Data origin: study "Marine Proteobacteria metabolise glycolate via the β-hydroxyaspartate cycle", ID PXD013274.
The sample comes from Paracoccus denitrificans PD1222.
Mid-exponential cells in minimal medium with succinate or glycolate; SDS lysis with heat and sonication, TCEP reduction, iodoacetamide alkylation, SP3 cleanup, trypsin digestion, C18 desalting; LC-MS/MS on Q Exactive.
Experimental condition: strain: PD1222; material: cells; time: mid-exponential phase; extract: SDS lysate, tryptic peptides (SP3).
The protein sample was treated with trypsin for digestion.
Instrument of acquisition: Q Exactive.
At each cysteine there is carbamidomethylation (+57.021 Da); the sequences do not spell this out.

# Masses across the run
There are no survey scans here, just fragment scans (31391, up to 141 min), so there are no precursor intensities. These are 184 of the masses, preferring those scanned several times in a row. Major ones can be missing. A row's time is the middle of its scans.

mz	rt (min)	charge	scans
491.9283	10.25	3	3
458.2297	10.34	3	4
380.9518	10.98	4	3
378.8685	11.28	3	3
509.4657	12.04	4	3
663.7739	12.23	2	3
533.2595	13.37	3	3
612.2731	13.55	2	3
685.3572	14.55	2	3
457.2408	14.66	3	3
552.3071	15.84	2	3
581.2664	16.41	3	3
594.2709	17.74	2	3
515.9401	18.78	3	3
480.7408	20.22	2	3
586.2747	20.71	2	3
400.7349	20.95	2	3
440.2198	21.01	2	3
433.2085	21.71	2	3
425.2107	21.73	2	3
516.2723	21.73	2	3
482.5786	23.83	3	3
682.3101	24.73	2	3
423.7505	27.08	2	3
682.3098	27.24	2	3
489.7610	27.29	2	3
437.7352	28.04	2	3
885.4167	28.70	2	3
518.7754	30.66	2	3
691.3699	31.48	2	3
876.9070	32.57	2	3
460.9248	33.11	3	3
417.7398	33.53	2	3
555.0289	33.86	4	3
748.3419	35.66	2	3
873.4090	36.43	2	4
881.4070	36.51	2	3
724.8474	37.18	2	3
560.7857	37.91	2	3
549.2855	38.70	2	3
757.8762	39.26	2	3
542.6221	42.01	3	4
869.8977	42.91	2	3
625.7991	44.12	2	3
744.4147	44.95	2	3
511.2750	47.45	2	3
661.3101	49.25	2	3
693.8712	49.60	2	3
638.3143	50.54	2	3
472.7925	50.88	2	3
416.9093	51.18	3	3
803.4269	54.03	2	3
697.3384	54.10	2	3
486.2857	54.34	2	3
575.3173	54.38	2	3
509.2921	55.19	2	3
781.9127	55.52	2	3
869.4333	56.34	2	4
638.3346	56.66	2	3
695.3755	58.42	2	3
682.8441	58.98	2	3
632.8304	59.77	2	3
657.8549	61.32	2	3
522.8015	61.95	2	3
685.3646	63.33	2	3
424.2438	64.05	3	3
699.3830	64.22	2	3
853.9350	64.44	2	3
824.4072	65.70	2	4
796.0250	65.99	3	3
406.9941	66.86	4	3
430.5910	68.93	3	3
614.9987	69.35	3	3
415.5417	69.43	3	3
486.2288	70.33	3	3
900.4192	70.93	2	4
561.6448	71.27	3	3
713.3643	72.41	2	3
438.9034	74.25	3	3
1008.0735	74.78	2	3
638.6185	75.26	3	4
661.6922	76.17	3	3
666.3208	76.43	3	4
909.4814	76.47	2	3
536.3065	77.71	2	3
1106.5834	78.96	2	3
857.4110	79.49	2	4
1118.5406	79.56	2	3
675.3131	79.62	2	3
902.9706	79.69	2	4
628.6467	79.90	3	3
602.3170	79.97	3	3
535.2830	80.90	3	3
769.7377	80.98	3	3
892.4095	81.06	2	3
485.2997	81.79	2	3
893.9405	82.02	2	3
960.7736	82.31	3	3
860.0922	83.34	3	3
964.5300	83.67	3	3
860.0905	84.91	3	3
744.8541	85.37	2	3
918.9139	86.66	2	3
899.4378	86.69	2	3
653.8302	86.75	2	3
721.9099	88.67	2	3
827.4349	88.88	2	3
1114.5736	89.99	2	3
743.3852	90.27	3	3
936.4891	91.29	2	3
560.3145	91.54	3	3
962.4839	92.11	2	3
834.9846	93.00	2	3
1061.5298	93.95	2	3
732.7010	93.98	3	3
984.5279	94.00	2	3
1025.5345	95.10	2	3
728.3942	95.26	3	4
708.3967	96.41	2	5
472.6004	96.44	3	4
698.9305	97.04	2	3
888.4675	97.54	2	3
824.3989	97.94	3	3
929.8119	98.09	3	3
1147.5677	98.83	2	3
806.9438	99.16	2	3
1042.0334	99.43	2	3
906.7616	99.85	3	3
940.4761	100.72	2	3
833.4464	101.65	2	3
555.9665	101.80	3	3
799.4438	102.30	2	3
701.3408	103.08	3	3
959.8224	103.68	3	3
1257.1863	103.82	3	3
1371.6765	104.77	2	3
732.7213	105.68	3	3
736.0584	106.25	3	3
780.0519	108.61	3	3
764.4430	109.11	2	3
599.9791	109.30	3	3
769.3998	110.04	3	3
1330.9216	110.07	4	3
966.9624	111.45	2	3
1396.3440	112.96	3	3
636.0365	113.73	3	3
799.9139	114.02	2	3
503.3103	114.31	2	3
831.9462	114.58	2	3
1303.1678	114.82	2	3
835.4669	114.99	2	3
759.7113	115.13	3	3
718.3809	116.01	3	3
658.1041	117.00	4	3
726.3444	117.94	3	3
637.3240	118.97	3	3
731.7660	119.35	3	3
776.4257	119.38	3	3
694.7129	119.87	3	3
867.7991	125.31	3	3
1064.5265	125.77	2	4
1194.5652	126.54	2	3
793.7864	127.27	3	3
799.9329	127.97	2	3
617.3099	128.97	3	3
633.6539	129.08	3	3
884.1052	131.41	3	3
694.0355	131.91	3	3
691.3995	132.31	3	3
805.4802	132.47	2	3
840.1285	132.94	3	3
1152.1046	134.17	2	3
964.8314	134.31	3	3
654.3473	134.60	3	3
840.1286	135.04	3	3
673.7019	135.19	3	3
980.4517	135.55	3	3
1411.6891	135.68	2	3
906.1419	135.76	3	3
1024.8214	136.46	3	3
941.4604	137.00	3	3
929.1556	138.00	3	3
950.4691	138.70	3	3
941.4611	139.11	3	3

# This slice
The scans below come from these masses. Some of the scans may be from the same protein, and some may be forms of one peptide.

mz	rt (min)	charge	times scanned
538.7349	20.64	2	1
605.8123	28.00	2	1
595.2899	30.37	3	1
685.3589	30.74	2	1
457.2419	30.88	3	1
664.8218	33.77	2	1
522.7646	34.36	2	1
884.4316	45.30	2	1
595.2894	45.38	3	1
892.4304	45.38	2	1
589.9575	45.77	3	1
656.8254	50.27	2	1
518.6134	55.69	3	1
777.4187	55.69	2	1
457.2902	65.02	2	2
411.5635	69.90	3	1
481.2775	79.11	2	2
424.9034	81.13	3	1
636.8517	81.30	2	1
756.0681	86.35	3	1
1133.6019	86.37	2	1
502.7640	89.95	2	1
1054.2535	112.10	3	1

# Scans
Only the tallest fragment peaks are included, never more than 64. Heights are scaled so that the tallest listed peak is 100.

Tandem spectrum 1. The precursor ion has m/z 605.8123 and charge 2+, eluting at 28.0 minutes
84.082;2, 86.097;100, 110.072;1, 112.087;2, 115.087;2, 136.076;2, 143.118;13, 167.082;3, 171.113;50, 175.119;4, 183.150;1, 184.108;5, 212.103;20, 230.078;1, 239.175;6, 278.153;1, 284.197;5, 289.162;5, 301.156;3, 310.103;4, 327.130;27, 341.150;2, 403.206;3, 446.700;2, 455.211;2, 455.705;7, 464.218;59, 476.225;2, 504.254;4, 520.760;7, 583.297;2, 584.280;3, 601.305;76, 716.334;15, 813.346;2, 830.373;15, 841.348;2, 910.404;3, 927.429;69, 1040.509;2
Peptide call: VAIPNDPTNGGR, firm, 99%
Peak identities: 86.097 is L/I immonium | 112.087 is R-NH3 immonium | 143.118 is a2+ | 171.113 is b2+ | 175.119 is y1+ | 184.108 is internal PN-CO | 212.103 is internal PN | 230.078 is internal ND | 284.197 is b3+ | 289.162 is y3+ | 301.156 is y6++ | 327.130 is internal PND | 403.206 is y4+ | 455.211 is y9-H2O++ | 455.705 is y9-NH3++ | 464.218 is y9++ | 504.254 is y5+ | 520.760 is y10++ | 583.297 is y6-H2O+ | 584.280 is y6-NH3+ | 601.305 is y6+ | 716.334 is y7+ | 813.346 is y8-NH3+ | 830.373 is y8+ | 910.404 is y9-NH3+ | 927.429 is y9+ | 1040.509 is y10+

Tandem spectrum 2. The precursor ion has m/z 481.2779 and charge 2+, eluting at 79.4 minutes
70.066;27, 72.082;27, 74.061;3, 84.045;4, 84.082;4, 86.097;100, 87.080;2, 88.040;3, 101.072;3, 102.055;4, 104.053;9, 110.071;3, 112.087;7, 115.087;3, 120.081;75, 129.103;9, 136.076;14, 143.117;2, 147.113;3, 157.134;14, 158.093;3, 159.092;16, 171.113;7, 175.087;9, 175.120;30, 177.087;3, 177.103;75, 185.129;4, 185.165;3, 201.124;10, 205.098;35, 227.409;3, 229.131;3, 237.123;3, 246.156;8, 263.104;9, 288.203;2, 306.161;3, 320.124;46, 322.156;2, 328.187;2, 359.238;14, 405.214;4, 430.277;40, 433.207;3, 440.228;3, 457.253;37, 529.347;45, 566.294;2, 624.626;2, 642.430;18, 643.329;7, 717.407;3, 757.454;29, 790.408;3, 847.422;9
Peptide call: GFDLVAIAR, firm, 99%
Peak identities: 72.082 is V immonium | 86.097 is L/I immonium | 88.040 is D immonium | 112.087 is R-NH3 immonium | 120.081 is F immonium | 143.117 is internal VA-CO | 157.134 is internal AI-CO | 158.093 is y1-NH3+ | 171.113 is internal VA | 175.120 is y1+ | 177.103 is a2+ | 185.129 is internal AI | 205.098 is b2+ | 229.131 is y2-NH3+ | 246.156 is y2+ | 263.104 is internal FD | 320.124 is b3+ | 328.187 is internal DLV | 359.238 is y3+ | 405.214 is a4+ | 430.277 is y4+ | 433.207 is b4+ | 529.347 is y5+ | 642.430 is y6+ | 757.454 is y7+

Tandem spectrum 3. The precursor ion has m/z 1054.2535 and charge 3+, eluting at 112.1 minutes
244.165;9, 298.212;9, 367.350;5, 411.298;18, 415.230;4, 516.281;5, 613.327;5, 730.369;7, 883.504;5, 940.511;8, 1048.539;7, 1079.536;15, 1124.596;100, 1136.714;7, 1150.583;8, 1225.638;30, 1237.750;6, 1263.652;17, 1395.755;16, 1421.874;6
Peptide call: ALLLLQDKGAITLAENTGLTPSPLDVTGNPK, good, 90%
Peak identities: 244.165 is y2+ | 298.212 is b3+ | 411.298 is b4+ | 415.230 is y4+ | 516.281 is y5+ | 613.327 is y12++ | 730.369 is y7+ | 883.504 is b17++ | 940.511 is y9+ | 1124.596 is y11+ | 1136.714 is b11+ | 1225.638 is y12+ | 1237.750 is b12+ | 1395.755 is y14+ | 1421.874 is b14+

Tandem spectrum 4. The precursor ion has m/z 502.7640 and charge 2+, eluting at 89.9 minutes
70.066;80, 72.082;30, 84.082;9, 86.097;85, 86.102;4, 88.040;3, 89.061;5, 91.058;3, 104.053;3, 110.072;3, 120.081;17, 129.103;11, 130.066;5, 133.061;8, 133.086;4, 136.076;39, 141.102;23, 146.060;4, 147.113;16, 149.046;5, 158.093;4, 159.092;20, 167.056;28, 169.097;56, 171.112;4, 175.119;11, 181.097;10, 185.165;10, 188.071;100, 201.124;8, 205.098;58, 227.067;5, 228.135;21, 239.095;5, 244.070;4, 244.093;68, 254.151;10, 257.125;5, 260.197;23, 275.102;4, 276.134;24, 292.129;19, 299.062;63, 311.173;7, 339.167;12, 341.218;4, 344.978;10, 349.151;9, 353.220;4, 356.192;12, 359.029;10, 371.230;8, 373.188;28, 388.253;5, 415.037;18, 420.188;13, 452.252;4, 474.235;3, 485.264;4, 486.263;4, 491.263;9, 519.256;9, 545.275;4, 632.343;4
Peptide call: YQGAVIPAW, firm, 99%
Peak identities: 70.066 is P immonium | 72.082 is V immonium | 86.097 is L/I immonium | 136.076 is Y immonium | 159.092 is W immonium | 205.098 is y1+ | 228.135 is internal GAV | 257.125 is internal QGA | 275.102 is b2-NH3+ | 276.134 is y2+ | 292.129 is b2+ | 341.218 is internal GAVI | 349.151 is b3+ | 356.192 is internal QGAV | 373.188 is y3+ | 420.188 is b4+ | 491.263 is a5+ | 519.256 is b5+ | 632.343 is b6+

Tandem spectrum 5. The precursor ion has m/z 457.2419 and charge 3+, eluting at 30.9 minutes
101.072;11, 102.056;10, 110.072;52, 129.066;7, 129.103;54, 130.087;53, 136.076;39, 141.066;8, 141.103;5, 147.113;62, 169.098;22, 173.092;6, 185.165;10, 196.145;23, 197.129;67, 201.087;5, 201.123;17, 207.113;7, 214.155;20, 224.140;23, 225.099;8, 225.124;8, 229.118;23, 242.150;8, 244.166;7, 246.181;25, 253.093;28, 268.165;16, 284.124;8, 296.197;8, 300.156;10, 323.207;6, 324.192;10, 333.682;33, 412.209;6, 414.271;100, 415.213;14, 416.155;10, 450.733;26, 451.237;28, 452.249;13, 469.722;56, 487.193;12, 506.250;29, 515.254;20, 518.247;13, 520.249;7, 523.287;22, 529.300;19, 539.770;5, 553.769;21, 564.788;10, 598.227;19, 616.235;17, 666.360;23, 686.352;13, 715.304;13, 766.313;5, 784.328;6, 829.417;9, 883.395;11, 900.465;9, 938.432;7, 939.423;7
Peptide call: QLVEAYHDPAVK, firm, 99%
Peak identities: 101.072 is a1+ | 102.056 is E immonium | 110.072 is H immonium | 129.103 is y1-H2O+ | 130.087 is y1-NH3+ | 136.076 is Y immonium | 141.103 is internal PA-CO | 147.113 is y1+ | 169.098 is internal PA | 173.092 is internal EA-CO | 201.087 is internal EA | 201.123 is internal VE-CO | 214.155 is a2+ | 224.140 is b2-H2O+ | 225.099 is internal HD-CO | 225.124 is b2-NH3+ | 229.118 is internal VE | 242.150 is b2+ | 246.181 is y2+ | 253.093 is internal HD | 268.165 is internal PAV | 284.124 is internal DPA | 300.156 is internal VEA | 323.207 is b3-H2O+ | 324.192 is b3-NH3+ | 333.682 is y6++ | 412.209 is b7-H2O++ | 414.271 is y4+ | 415.213 is y7++ | 416.155 is internal YHD | 450.733 is y8++ | 451.237 is parent-H2O+++ | 452.249 is b4-H2O+ | 469.722 is b8-H2O++ | 487.193 is internal AYHD | 506.250 is y9-H2O++ | 515.254 is y9++ | 518.247 is b9-H2O++ | 523.287 is b5-H2O+ | 529.300 is y5+ | 553.769 is b10-H2O++ | 564.788 is y10++ | 666.360 is y6+ | 686.352 is b6-H2O+ | 829.417 is y7+ | 900.465 is y8+ | 938.432 is b8-H2O+ | 939.423 is b8-NH3+

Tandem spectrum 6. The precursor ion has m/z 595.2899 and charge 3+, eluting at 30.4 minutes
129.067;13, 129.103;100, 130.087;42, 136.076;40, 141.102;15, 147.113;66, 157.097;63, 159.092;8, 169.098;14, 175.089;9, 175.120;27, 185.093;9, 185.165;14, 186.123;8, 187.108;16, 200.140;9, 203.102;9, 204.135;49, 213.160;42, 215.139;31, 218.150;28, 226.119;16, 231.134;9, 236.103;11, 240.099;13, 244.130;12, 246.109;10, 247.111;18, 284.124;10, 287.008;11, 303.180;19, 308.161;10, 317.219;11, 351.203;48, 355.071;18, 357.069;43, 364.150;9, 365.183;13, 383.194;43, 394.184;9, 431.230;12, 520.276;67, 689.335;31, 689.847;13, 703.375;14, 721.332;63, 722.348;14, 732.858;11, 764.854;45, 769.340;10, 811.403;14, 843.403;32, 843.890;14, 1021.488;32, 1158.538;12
Peptide call: VGVSPGEHGEIM[Oxidation]EEVAK, firm, 99%
Peak identities: 129.103 is a2+ | 130.087 is y1-NH3+ | 147.113 is y1+ | 157.097 is b2+ | 200.140 is y2-H2O+ | 218.150 is y2+ | 226.119 is internal GVS-H2O | 244.130 is internal GVS | 284.124 is internal PGE | 317.219 is y3+ | 689.335 is y13-CH4SO++ | 721.332 is y13++ | 764.854 is y14++ | 1021.488 is y9+ | 1158.538 is y10+

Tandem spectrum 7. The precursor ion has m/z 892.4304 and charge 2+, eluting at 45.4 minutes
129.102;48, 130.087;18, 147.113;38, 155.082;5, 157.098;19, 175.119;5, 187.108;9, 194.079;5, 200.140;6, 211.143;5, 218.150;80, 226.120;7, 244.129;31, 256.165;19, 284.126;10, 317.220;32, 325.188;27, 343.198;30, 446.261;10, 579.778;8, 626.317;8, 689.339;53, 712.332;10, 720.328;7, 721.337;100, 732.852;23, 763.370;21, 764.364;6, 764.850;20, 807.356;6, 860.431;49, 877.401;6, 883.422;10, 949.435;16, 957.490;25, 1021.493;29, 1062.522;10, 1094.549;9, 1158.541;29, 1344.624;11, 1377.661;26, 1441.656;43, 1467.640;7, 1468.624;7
The same neutral mass as scan 6, at another charge, but 15 min later. Shared peaks include scan 6's b2+, y1+, y2+, y3+, y9+, y10+, y13++ and y14++.
Peptide call: VGVSPGEHGEIM[Oxidation]EEVAK, firm, 99%
Peak identities: 129.102 is a2+ | 130.087 is y1-NH3+ | 147.113 is y1+ | 155.082 is internal PG | 157.098 is b2+ | 187.108 is internal VS | 200.140 is y2-H2O+ | 218.150 is y2+ | 226.120 is internal GVS-H2O | 244.129 is internal GVS | 256.165 is b3+ | 284.126 is internal PGE | 317.220 is y3+ | 325.188 is b4-H2O+ | 343.198 is b4+ | 446.261 is y4+ | 579.778 is y10++ | 626.317 is b7+ | 689.339 is y13-CH4SO++ | 712.332 is y13-H2O++ | 721.337 is y13++ | 732.852 is y14-CH4SO++ | 763.370 is b8+ | 764.850 is y14++ | 860.431 is parent-CH4SO++ | 883.422 is parent-H2O++ | 949.435 is b10+ | 957.490 is y9-CH4SO+ | 1021.493 is y9+ | 1062.522 is b11+ | 1094.549 is y10-CH4SO+ | 1158.541 is y10+ | 1344.624 is y12+ | 1377.661 is y13-CH4SO+ | 1441.656 is y13+ | 1467.640 is b14+

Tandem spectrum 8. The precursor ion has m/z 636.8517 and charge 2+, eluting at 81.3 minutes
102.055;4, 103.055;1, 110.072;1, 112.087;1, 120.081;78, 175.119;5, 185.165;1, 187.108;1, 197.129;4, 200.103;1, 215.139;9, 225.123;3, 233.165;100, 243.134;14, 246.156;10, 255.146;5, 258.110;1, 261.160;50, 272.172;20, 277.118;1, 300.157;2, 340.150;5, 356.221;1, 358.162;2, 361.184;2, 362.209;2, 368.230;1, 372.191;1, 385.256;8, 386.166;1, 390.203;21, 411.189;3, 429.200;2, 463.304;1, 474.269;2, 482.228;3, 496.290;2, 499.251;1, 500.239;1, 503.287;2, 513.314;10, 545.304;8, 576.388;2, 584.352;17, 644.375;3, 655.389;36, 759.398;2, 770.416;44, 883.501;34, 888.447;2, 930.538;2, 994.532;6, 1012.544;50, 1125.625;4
Peptide call: FLELDAAQLPR, firm, 99%
Peak identities: 102.055 is E immonium | 112.087 is R-NH3 immonium | 120.081 is F immonium | 175.119 is y1+ | 200.103 is internal AQ | 215.139 is internal LE-CO | 225.123 is internal LE-H2O | 233.165 is a2+ | 243.134 is internal LE | 255.146 is y2-NH3+ | 258.110 is internal DAA | 261.160 is b2+ | 272.172 is y2+ | 300.157 is internal LDA | 340.150 is internal ELD-H2O | 356.221 is internal LEL | 358.162 is internal ELD | 362.209 is a3+ | 368.230 is y3-NH3+ | 372.191 is b3-H2O+ | 385.256 is y3+ | 386.166 is internal DAAQ | 390.203 is b3+ | 429.200 is internal ELDA | 496.290 is y4-NH3+ | 503.287 is b4+ | 513.314 is y4+ | 584.352 is y5+ | 655.389 is y6+ | 770.416 is y7+ | 883.501 is y8+ | 888.447 is b8+ | 994.532 is y9-H2O+ | 1012.544 is y9+ | 1125.625 is y10+
Likely also present: VLLHLVDGTAEDVALDAR [z=3] - 246.156 is y2+ | 361.184 is y3+ | 463.304 is b4+ | 474.269 is y4+ | 545.304 is y5+ | 576.388 is b5+ | 644.375 is y6+ | 759.398 is y7+

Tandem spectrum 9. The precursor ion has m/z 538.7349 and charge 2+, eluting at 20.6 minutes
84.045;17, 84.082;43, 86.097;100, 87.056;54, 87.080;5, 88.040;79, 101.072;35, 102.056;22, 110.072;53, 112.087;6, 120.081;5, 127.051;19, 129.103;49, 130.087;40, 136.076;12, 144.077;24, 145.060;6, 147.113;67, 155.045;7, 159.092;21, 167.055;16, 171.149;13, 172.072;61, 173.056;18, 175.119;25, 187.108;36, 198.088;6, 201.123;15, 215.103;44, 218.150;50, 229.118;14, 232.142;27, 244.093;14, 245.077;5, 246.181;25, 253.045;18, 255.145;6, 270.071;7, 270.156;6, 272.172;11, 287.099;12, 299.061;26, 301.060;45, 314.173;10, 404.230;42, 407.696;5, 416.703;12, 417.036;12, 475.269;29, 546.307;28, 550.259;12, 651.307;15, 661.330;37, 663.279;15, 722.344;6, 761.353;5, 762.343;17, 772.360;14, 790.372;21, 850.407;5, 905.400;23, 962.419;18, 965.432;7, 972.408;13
Peptide call: NGDEDAAWAK, firm, 99%
Peak identities: 84.045 is E-H2O immonium | 84.082 is K-NH3 immonium | 87.056 is a1+ | 88.040 is D immonium | 102.056 is E immonium | 129.103 is y1-H2O+ | 130.087 is y1-NH3+ | 144.077 is a2+ | 147.113 is y1+ | 155.045 is b2-NH3+ | 159.092 is W immonium | 172.072 is b2+ | 201.123 is y2-NH3+ | 218.150 is y2+ | 270.071 is b3-NH3+ | 287.099 is b3+ | 404.230 is y3+ | 475.269 is y4+ | 546.307 is y5+ | 661.330 is y6+ | 772.360 is y7-H2O+ | 790.372 is y7+ | 905.400 is y8+ | 962.419 is y9+

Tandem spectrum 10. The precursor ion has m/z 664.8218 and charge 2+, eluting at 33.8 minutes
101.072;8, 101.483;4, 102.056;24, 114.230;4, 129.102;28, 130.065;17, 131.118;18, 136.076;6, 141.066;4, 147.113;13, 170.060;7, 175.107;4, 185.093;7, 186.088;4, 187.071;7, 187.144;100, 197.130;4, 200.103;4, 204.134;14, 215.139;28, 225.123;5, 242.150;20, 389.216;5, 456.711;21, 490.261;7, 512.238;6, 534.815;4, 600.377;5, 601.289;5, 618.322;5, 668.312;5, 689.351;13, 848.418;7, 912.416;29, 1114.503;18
Peptide call: TITTPM[Oxidation]GVYSDK, good, 90%
Peak identities: 129.102 is y1-H2O+ | 136.076 is Y immonium | 147.113 is y1+ | 187.144 is a2+ | 197.130 is b2-H2O+ | 215.139 is b2+ | 456.711 is y8++ | 512.238 is y4+ | 668.312 is y6+ | 848.418 is y8-CH4SO+ | 912.416 is y8+ | 1114.503 is y10+

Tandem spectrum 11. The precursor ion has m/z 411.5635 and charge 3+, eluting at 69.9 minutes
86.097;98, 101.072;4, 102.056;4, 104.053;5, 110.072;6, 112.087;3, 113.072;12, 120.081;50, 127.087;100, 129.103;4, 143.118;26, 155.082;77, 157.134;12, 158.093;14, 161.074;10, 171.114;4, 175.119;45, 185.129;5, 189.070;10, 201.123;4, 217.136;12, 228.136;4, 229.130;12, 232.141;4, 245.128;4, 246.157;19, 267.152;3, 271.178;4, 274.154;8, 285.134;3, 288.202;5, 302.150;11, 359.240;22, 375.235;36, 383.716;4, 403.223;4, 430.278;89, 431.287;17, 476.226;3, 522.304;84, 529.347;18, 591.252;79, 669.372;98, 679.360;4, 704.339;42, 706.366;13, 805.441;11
Compared with scan 2, the neutral mass is about 271.13 Da heavier. Recurring here: scan 2's y1+, y2+, y3+, y4+ and y5+. Shifted by that mass: that scan's b2+ to 476.226 (b4+ here), b3+ to 591.252 (b5+ here), b4+ to 704.339 (b6+ here).
Peptide call: DRGFDLVAIAR, firm, 99%
Peak identities: 86.097 is L/I immonium | 112.087 is R-NH3 immonium | 120.081 is F immonium | 143.118 is internal VA-CO | 157.134 is internal AI-CO | 158.093 is y1-NH3+ | 171.114 is internal VA | 175.119 is y1+ | 185.129 is internal AI | 229.130 is y2-NH3+ | 246.157 is y2+ | 359.240 is y3+ | 430.278 is y4+ | 476.226 is b4+ | 529.347 is y5+ | 591.252 is b5+ | 704.339 is b6+

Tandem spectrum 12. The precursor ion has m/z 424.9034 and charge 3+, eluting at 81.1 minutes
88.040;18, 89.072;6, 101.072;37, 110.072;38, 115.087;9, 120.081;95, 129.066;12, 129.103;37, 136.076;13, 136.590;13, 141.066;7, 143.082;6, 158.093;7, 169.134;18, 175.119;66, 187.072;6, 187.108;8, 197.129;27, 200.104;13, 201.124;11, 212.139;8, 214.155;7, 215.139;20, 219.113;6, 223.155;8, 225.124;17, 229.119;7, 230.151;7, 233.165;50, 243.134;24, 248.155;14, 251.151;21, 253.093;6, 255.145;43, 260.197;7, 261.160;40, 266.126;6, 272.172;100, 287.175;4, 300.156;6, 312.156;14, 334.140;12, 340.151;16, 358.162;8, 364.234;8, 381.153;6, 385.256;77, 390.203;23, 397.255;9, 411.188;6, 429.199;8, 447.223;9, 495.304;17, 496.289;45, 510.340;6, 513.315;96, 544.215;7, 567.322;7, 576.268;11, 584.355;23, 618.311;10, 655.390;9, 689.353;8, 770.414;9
Same neutral mass as scan 8, in a different charge state and at about the same time. Recurring here: that scan's b3+, y1+, y2+, y3+, y4+, y5+, y6+ and y7+.
Peptide call: FLELDAAQLPR, firm, 99%
Peak identities: 88.040 is D immonium | 101.072 is Q immonium | 115.087 is internal AA-CO | 120.081 is F immonium | 136.590 is y2++ | 143.082 is internal AA | 158.093 is y1-NH3+ | 175.119 is y1+ | 187.072 is internal DA | 200.104 is internal AQ | 201.124 is internal LD-CO | 215.139 is internal LE-CO | 225.124 is internal LE-H2O | 229.119 is internal LD | 233.165 is a2+ | 243.134 is internal LE | 255.145 is y2-NH3+ | 261.160 is b2+ | 272.172 is y2+ | 300.156 is internal LDA | 340.151 is internal ELD-H2O | 358.162 is internal ELD | 385.256 is y3+ | 390.203 is b3+ | 429.199 is internal ELDA | 495.304 is y4-H2O+ | 496.289 is y4-NH3+ | 513.315 is y4+ | 567.322 is y5-NH3+ | 584.355 is y5+ | 618.311 is b5+ | 655.390 is y6+ | 689.353 is b6+ | 770.414 is y7+

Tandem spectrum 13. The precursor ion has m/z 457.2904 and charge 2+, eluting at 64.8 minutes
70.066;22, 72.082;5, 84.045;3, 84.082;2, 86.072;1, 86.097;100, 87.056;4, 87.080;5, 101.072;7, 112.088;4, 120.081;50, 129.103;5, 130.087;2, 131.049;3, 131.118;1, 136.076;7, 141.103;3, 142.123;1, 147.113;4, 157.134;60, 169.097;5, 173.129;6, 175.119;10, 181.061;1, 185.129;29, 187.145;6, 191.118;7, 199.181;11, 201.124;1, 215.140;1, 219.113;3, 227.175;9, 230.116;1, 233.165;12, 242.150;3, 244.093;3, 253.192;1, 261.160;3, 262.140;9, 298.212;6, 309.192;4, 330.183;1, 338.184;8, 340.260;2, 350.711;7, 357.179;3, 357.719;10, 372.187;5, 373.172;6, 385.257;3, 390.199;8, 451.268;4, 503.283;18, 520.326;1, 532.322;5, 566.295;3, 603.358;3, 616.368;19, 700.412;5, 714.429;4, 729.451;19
Peptide call: ALLLLQDK, firm, 99%
Peak identities: 84.045 is Q-NH3 immonium | 84.082 is K-NH3 immonium | 86.097 is L/I immonium | 101.072 is Q immonium | 129.103 is y1-H2O+ | 130.087 is y1-NH3+ | 147.113 is y1+ | 157.134 is a2+ | 185.129 is b2+ | 199.181 is internal LL-CO | 227.175 is internal LL | 242.150 is internal LQ | 244.093 is internal QD | 262.140 is y2+ | 298.212 is b3+ | 340.260 is internal LLL | 357.179 is internal LQD | 372.187 is y3-H2O+ | 373.172 is y3-NH3+ | 390.199 is y3+ | 503.283 is y4+ | 616.368 is y5+ | 729.451 is y6+
Likely also present: LTPAFPLR [z=2] - 175.119 is y1+ | 215.140 is b2+ | 385.257 is y3+ | 532.322 is y4+ | 603.358 is y5+ | 700.412 is y6+

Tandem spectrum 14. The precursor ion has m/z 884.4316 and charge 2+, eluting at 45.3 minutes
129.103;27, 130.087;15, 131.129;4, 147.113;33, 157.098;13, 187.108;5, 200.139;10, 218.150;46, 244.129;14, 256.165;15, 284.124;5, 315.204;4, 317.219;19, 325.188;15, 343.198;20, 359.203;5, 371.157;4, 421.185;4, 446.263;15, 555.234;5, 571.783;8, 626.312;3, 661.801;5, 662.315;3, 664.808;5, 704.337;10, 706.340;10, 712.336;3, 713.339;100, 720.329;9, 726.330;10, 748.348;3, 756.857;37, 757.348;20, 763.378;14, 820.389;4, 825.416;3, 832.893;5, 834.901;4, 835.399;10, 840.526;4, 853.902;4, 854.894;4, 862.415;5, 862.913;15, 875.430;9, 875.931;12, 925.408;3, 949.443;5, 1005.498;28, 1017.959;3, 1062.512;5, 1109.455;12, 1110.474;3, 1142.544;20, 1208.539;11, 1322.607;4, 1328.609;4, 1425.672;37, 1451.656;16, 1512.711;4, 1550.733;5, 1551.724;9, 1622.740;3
Compared with scan 7, this peptide measures about 16.00 Da lighter. The peaks in common include scan 7's b7+, b8+, b10+, b11+, y1+, y2+, y3+ and y4+. Shifted by that mass, divided by the ion's charge: scan 7's b14+ to 1451.656, y9+ to 1005.498, y10+ to 1142.544, y10++ to 571.783, y12+ to 1328.609.
Peptide call: VGVSPGEHGEIMEEVAK, firm, 99%
Peak identities: 129.103 is a2+ | 130.087 is y1-NH3+ | 147.113 is y1+ | 157.098 is b2+ | 187.108 is internal VS | 200.139 is y2-H2O+ | 218.150 is y2+ | 244.129 is internal GVS | 256.165 is b3+ | 284.124 is internal PGE | 315.204 is a4+ | 317.219 is y3+ | 325.188 is b4-H2O+ | 343.198 is b4+ | 371.157 is internal SPGE | 421.185 is internal PGEH | 446.263 is y4+ | 571.783 is y10++ | 626.312 is b7+ | 661.801 is b13++ | 664.808 is y12++ | 704.337 is y13-H2O++ | 706.340 is y6+ | 713.339 is y13++ | 726.330 is b14++ | 748.348 is y14-NH3++ | 756.857 is y14++ | 763.378 is b8+ | 820.389 is b9+ | 834.901 is y16++ | 875.430 is parent-H2O++ | 875.931 is parent-NH3++ | 949.443 is b10+ | 1005.498 is y9+ | 1062.512 is b11+ | 1142.544 is y10+ | 1322.607 is b13+ | 1328.609 is y12+ | 1425.672 is y13+ | 1451.656 is b14+ | 1512.711 is y14+ | 1550.733 is b15+ | 1551.724 is b15+ 13C

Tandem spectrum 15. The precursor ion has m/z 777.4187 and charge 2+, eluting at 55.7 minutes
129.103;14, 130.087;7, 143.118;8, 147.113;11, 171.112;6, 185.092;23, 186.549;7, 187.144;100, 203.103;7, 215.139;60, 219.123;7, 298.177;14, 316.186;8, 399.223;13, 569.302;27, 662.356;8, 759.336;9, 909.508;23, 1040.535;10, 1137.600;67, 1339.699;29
Against scan 10, the neutral mass is about 225.19 Da heavier. Recurring here: scan 10's b2+ and y1+. Moved by the same mass, divided by the ion's charge: scan 10's y8+ to 1137.600 (y10+ here), y8++ to 569.302 (y10++ here), y10+ to 1339.699 (y12+ here).
Peptide call: TITTPMGVYSDKLK, good, 90%
Peak identities: 129.103 is y1-H2O+ | 130.087 is y1-NH3+ | 147.113 is y1+ | 185.092 is internal TT-H2O | 187.144 is a2+ | 203.103 is internal TT | 215.139 is b2+ | 298.177 is b3-H2O+ | 316.186 is b3+ | 399.223 is b4-H2O+ | 569.302 is y10++ | 909.508 is y8+ | 1040.535 is y9+ | 1137.600 is y10+ | 1339.699 is y12+

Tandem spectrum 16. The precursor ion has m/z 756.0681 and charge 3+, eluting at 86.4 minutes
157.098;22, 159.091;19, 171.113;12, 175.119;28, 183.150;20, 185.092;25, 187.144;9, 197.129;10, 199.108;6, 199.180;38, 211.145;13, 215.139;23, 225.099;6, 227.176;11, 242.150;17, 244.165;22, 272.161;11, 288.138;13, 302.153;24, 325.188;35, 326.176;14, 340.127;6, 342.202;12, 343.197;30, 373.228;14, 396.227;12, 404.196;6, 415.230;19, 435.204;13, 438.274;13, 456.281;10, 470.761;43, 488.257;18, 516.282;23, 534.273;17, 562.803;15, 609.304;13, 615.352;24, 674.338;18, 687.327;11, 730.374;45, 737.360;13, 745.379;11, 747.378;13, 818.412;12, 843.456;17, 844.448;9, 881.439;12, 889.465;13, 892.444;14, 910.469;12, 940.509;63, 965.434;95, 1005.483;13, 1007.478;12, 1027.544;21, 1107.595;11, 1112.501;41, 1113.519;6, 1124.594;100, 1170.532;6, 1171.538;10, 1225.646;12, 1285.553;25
Relative to scan 3, this peptide measures about 894.56 Da lighter. Shared peaks include that scan's y2+, y4+, y5+, y7+, y9+, y11+ and y12+. Moved by the same mass: scan 3's b11+ to 242.150 (b3+ here), b12+ to 343.197 (b4+ here).
Peptide call: GAITLAENTGLTPSPLDVTGNPK, firm, 99%
Peak identities: 157.098 is internal PS-CO | 171.113 is internal GL | 183.150 is internal PL-CO | 185.092 is internal PS | 187.144 is internal IT-CO | 197.129 is internal IT-H2O | 199.108 is internal TP | 211.145 is internal PL | 215.139 is internal IT | 242.150 is b3+ | 244.165 is y2+ | 272.161 is internal TGL | 325.188 is b4-H2O+ | 343.197 is b4+ | 415.230 is y4+ | 438.274 is b5-H2O+ | 456.281 is b5+ | 470.761 is y9++ | 516.282 is y5+ | 562.803 is y11++ | 615.352 is y6+ | 730.374 is y7+ | 843.456 is y8+ | 910.469 is b10-H2O+ | 940.509 is y9+ | 1027.544 is y10+ | 1124.594 is y11+ | 1225.646 is y12+

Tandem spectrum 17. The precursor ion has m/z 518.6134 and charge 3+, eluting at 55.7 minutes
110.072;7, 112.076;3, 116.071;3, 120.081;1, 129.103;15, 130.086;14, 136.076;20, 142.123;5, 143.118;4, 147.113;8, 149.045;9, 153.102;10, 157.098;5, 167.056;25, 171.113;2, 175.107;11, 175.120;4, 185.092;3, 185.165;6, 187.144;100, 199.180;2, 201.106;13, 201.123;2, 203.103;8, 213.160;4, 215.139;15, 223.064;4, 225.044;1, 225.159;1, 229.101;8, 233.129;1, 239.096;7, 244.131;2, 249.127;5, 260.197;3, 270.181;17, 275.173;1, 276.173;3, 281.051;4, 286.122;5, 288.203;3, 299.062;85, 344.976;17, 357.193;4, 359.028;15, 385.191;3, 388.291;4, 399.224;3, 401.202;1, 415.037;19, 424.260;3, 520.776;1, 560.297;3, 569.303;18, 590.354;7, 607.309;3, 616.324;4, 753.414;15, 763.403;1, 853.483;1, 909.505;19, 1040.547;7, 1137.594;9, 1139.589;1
Same neutral mass as scan 15, at another charge and at about the same time. Recurring here: scan 15's b2+, y1+, y8+, y9+, y10+ and y10++.
Peptide call: TITTPMGVYSDKLK, firm, 99%
Peak identities: 129.103 is y1-H2O+ | 130.086 is y1-NH3+ | 136.076 is Y immonium | 147.113 is y1+ | 157.098 is internal GV | 175.107 is internal TT-CO | 185.092 is internal TT-H2O | 187.144 is a2+ | 201.106 is internal PM-CO | 203.103 is internal TT | 215.139 is b2+ | 229.101 is internal PM | 244.131 is internal DK | 260.197 is y2+ | 286.122 is internal PMG | 385.191 is internal PMGV | 388.291 is y3+ | 399.224 is b4-H2O+ | 520.776 is y9++ | 560.297 is y10-H2O++ | 569.303 is y10++ | 590.354 is y5+ | 753.414 is y6+ | 909.505 is y8+ | 1040.547 is y9+ | 1137.594 is y10+

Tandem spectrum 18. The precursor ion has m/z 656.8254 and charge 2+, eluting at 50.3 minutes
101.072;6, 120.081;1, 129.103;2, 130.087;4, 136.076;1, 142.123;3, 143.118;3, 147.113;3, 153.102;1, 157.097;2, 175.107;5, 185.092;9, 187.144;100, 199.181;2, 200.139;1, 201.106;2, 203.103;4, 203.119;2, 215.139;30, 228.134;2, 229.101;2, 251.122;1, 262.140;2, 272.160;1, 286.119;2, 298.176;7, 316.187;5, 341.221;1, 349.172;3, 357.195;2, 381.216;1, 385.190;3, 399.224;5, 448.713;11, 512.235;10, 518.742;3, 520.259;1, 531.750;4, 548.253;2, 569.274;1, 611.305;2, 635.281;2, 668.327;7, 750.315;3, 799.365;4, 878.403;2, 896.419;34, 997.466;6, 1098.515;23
Compared with scan 10, this peptide measures about 15.99 Da lighter. The peaks in common include scan 10's b2+, y1+, y4+ and y6+. Shifted by that mass, divided by the ion's charge: scan 10's y8+ to 896.419, y8++ to 448.713, y10+ to 1098.515.
Peptide call: TITTPMGVYSDK, firm, 99%
Peak identities: 129.103 is y1-H2O+ | 130.087 is y1-NH3+ | 136.076 is Y immonium | 147.113 is y1+ | 157.097 is internal GV | 175.107 is internal TT-CO | 185.092 is internal TT-H2O | 187.144 is a2+ | 201.106 is internal PM-CO | 203.103 is internal TT | 215.139 is b2+ | 229.101 is internal PM | 262.140 is y2+ | 298.176 is b3-H2O+ | 316.187 is b3+ | 349.172 is y3+ | 385.190 is internal PMGV | 399.224 is b4-H2O+ | 448.713 is y8++ | 512.235 is y4+ | 548.253 is internal PMGVY | 611.305 is y5+ | 668.327 is y6+ | 799.365 is y7+ | 878.403 is y8-H2O+ | 896.419 is y8+ | 997.466 is y9+ | 1098.515 is y10+

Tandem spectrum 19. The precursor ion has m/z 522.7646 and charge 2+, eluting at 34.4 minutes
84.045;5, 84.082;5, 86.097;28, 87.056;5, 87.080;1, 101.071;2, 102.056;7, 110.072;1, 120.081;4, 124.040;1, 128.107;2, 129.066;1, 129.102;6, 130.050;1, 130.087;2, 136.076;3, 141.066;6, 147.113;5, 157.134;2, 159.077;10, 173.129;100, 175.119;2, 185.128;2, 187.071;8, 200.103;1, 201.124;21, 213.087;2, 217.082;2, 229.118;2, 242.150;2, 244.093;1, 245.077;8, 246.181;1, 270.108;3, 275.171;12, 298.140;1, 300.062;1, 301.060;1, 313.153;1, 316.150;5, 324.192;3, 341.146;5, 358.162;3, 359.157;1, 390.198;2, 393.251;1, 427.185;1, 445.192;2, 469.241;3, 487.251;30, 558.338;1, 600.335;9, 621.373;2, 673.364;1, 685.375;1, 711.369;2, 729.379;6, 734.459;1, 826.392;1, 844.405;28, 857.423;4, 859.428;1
Peptide call: SLDELPDGAK, firm, 99%
Peak identities: 84.045 is E-H2O immonium | 84.082 is K-NH3 immonium | 86.097 is L/I immonium | 101.071 is internal GA-CO | 102.056 is E immonium | 129.066 is internal GA | 129.102 is y1-H2O+ | 130.087 is y1-NH3+ | 147.113 is y1+ | 173.129 is a2+ | 201.124 is b2+ | 213.087 is internal PD | 217.082 is internal DE-CO | 229.118 is internal LD | 244.093 is internal DGA | 245.077 is internal DE | 270.108 is internal PDG | 275.171 is y3+ | 298.140 is b3-H2O+ | 316.150 is b3+ | 341.146 is internal PDGA | 358.162 is internal LDE | 390.198 is y4+ | 427.185 is b4-H2O+ | 445.192 is b4+ | 469.241 is y5-H2O+ | 487.251 is y5+ | 600.335 is y6+ | 711.369 is y7-H2O+ | 729.379 is y7+ | 826.392 is y8-H2O+ | 844.405 is y8+

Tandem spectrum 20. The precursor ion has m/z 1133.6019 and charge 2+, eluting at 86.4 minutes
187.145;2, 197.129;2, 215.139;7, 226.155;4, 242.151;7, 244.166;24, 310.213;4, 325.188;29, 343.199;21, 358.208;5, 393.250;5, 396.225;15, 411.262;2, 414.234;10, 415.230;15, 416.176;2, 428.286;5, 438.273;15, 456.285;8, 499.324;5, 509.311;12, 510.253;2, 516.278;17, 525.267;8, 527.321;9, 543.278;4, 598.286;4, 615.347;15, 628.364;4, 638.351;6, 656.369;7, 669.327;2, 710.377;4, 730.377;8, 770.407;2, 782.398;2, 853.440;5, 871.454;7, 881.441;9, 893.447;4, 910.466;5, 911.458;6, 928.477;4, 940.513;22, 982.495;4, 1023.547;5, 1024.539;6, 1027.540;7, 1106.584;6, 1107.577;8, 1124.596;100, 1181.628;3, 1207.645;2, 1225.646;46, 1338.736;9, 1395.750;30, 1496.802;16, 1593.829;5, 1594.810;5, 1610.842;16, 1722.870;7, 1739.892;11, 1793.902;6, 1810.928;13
The same neutral mass as scan 16, at another charge and at about the same time. Recurring here: scan 16's y4+, y5+, y6+, y7+, y9+, y10+, y11+ and y12+.
Peptide call: GAITLAENTGLTPSPLDVTGNPK, firm, 99%
Peak identities: 187.145 is internal IT-CO | 197.129 is internal IT-H2O | 215.139 is internal IT | 226.155 is y2-H2O+ | 242.151 is b3+ | 244.166 is y2+ | 325.188 is b4-H2O+ | 343.199 is b4+ | 358.208 is y3+ | 415.230 is y4+ | 416.176 is internal AENT | 428.286 is a5+ | 438.273 is b5-H2O+ | 456.285 is b5+ | 499.324 is a6+ | 509.311 is b6-H2O+ | 516.278 is y5+ | 527.321 is b6+ | 615.347 is y6+ | 628.364 is a7+ | 638.351 is b7-H2O+ | 656.369 is b7+ | 730.377 is y7+ | 770.407 is b8+ | 853.440 is b9-H2O+ | 871.454 is b9+ | 910.466 is b10-H2O+ | 911.458 is b10-NH3+ | 928.477 is b10+ | 940.513 is y9+ | 1023.547 is b11-H2O+ | 1024.539 is b11-NH3+ | 1027.540 is y10+ | 1106.584 is y11-H2O+ | 1107.577 is y11-NH3+ | 1124.596 is y11+ | 1207.645 is y12-H2O+ | 1225.646 is y12+ | 1338.736 is y13+ | 1395.750 is y14+ | 1496.802 is y15+ | 1593.829 is y16-NH3+ | 1610.842 is y16+ | 1722.870 is y17-NH3+ | 1739.892 is y17+ | 1793.902 is y18-NH3+ | 1810.928 is y18+

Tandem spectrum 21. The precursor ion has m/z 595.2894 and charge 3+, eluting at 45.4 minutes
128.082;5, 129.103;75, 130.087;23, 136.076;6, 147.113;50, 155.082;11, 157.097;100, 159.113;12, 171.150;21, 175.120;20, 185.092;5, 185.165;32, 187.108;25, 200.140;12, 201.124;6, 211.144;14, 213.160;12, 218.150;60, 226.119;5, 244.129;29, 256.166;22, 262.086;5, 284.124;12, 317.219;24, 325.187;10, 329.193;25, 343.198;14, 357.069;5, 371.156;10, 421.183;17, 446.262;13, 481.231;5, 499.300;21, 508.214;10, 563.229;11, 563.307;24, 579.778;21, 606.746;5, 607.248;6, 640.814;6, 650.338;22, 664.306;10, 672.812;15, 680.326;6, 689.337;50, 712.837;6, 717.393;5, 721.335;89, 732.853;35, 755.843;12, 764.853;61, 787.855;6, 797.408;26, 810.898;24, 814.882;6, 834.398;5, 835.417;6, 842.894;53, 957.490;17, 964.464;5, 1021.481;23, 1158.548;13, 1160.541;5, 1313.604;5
The same neutral mass as scan 7, in a different charge state and at about the same time. Recurring here: scan 7's y2+, y3+, y4+, y9+, y10+, y10++, y13++ and y14++.
Peptide call: VGVSPGEHGEIM[Oxidation]EEVAK, firm, 99%
Peak identities: 129.103 is a2+ | 130.087 is y1-NH3+ | 147.113 is y1+ | 155.082 is internal PG | 157.097 is b2+ | 159.113 is y3++ | 185.092 is internal SP | 187.108 is internal VS | 200.140 is y2-H2O+ | 201.124 is y2-NH3+ | 218.150 is y2+ | 226.119 is internal GVS-H2O | 244.129 is internal GVS | 256.166 is b3+ | 284.124 is internal PGE | 317.219 is y3+ | 325.187 is b4-H2O+ | 343.198 is b4+ | 371.156 is internal SPGE | 421.183 is internal PGEH | 446.262 is y4+ | 579.778 is y10++ | 607.248 is internal PGEHGE | 640.814 is y12-CH4SO++ | 672.812 is y12++ | 689.337 is y13-CH4SO++ | 721.335 is y13++ | 732.853 is y14-CH4SO++ | 755.843 is y14-H2O++ | 764.853 is y14++ | 810.898 is y16-CH4SO++ | 835.417 is y7+ | 842.894 is y16++ | 957.490 is y9-CH4SO+ | 964.464 is y8+ | 1021.481 is y9+ | 1158.548 is y10+

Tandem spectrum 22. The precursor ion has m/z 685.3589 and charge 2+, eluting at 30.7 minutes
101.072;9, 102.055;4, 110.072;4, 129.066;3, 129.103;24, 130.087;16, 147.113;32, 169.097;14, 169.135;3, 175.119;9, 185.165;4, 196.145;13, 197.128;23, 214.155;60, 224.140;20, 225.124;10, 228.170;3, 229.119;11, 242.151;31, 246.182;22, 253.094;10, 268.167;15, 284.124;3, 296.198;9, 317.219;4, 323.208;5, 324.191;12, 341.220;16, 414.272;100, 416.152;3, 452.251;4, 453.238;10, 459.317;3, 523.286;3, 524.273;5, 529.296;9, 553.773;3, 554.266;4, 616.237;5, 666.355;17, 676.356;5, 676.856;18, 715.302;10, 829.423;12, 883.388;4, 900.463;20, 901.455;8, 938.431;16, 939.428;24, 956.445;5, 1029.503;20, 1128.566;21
Same neutral mass as scan 5, in a different charge state and at about the same time. Shared peaks include that scan's b2+, y1+, y2+, y4+, y5+, y6+, y7+ and y8+.
Peptide call: QLVEAYHDPAVK, firm, 99%
Peak identities: 101.072 is a1+ | 102.055 is E immonium | 110.072 is H immonium | 129.103 is y1-H2O+ | 130.087 is y1-NH3+ | 147.113 is y1+ | 169.097 is internal PA | 214.155 is a2+ | 224.140 is b2-H2O+ | 225.124 is b2-NH3+ | 228.170 is y2-H2O+ | 229.119 is internal VE | 242.151 is b2+ | 246.182 is y2+ | 253.094 is internal HD | 268.167 is internal PAV | 284.124 is internal DPA | 317.219 is y3+ | 323.208 is b3-H2O+ | 324.191 is b3-NH3+ | 341.220 is b3+ | 414.272 is y4+ | 452.251 is b4-H2O+ | 453.238 is b4-NH3+ | 523.286 is b5-H2O+ | 524.273 is b5-NH3+ | 529.296 is y5+ | 553.773 is b10-H2O++ | 554.266 is b10-NH3++ | 666.355 is y6+ | 676.356 is parent-H2O++ | 829.423 is y7+ | 900.463 is y8+ | 938.431 is b8-H2O+ | 939.428 is b8-NH3+ | 956.445 is b8+ | 1029.503 is y9+ | 1128.566 is y10+

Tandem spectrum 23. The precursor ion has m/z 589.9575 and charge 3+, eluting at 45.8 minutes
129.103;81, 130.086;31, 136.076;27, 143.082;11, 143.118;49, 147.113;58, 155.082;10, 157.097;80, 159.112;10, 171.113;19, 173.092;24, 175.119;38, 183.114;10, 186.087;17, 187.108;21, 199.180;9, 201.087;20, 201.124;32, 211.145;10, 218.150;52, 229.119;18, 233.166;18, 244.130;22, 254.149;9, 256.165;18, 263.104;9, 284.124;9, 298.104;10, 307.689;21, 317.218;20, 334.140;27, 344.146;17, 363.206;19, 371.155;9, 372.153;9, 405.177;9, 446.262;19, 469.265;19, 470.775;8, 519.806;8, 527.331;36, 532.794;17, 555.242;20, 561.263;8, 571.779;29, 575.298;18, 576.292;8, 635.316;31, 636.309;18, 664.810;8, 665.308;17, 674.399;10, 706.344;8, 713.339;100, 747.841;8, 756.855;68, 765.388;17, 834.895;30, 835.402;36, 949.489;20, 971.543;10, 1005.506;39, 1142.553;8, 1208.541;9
The same neutral mass as scan 14, at another charge and at about the same time. The peaks in common include that scan's y6+, y9+, y10+, y10++, y12++, y13++, y14++ and y16++.
Peptide call: VGVSPGEHGEIMEEVAK, firm, 99%
Peak identities: 129.103 is a2+ | 130.086 is y1-NH3+ | 143.118 is internal VA-CO | 147.113 is y1+ | 155.082 is internal PG | 157.097 is b2+ | 159.112 is y3++ | 171.113 is internal VA | 187.108 is internal VS | 201.124 is y2-NH3+ | 218.150 is y2+ | 229.119 is internal EV | 244.130 is internal GVS | 256.165 is b3+ | 284.124 is internal PGE | 317.218 is y3+ | 371.155 is internal SPGE | 446.262 is y4+ | 571.779 is y10++ | 575.298 is y5+ | 636.309 is y11++ | 664.810 is y12++ | 706.344 is y6+ | 713.339 is y13++ | 747.841 is y14-H2O++ | 756.855 is y14++ | 834.895 is y16++ | 835.402 is y16++ 13C | 1005.506 is y9+ | 1142.553 is y10+

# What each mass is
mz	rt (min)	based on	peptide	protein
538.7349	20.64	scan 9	NGDEDAAWAK	Lipoprotein, YaeC family (A1BA28)
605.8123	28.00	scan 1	VAIPNDPTNGGR	Lipoprotein, YaeC family (A1BA28)
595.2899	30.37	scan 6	VGVSPGEHGEIM[Oxidation]EEVAK	Lipoprotein, YaeC family (A1BA28)
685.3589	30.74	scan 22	QLVEAYHDPAVK	Lipoprotein, YaeC family (A1BA28)
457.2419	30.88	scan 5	QLVEAYHDPAVK	Lipoprotein, YaeC family (A1BA28)
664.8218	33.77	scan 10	TITTPM[Oxidation]GVYSDK	Lipoprotein, YaeC family (A1BA28)
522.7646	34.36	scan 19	SLDELPDGAK	Lipoprotein, YaeC family (A1BA28)
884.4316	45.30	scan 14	VGVSPGEHGEIMEEVAK	Lipoprotein, YaeC family (A1BA28)
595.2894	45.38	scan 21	VGVSPGEHGEIM[Oxidation]EEVAK	Lipoprotein, YaeC family (A1BA28)
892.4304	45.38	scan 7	VGVSPGEHGEIM[Oxidation]EEVAK	Lipoprotein, YaeC family (A1BA28)
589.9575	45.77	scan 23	VGVSPGEHGEIMEEVAK	Lipoprotein, YaeC family (A1BA28)
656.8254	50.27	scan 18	TITTPMGVYSDK	Lipoprotein, YaeC family (A1BA28)
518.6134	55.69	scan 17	TITTPMGVYSDKLK	Lipoprotein, YaeC family (A1BA28)
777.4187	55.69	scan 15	TITTPMGVYSDKLK	Lipoprotein, YaeC family (A1BA28)
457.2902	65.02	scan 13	ALLLLQDK	Lipoprotein, YaeC family (A1BA28)
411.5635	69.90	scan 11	DRGFDLVAIAR	Lipoprotein, YaeC family (A1BA28)
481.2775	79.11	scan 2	GFDLVAIAR	Lipoprotein, YaeC family (A1BA28)
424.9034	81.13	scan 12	FLELDAAQLPR	Lipoprotein, YaeC family (A1BA28)
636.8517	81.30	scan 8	FLELDAAQLPR	Lipoprotein, YaeC family (A1BA28)
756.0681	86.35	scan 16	GAITLAENTGLTPSPLDVTGNPK	Lipoprotein, YaeC family (A1BA28)
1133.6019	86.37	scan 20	GAITLAENTGLTPSPLDVTGNPK	Lipoprotein, YaeC family (A1BA28)
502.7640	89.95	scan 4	YQGAVIPAW	Lipoprotein, YaeC family (A1BA28)
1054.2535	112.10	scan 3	ALLLLQDKGAITLAENTGLTPSPLDVTGNPK	Lipoprotein, YaeC family (A1BA28)

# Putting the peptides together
- Scans 1, 2, 3, 4, 5, 6, 7, 8, 9, 10, 11, 12, 13, 14, 15, 16, 17, 18, 19, 20, 21, 22 and 23: 14 peptides of Lipoprotein, YaeC family (Pden_4308, A1BA28). These scans cover residues 31-47, 93-170, 174-184, 228-249 and 256-264 of its 264 residues.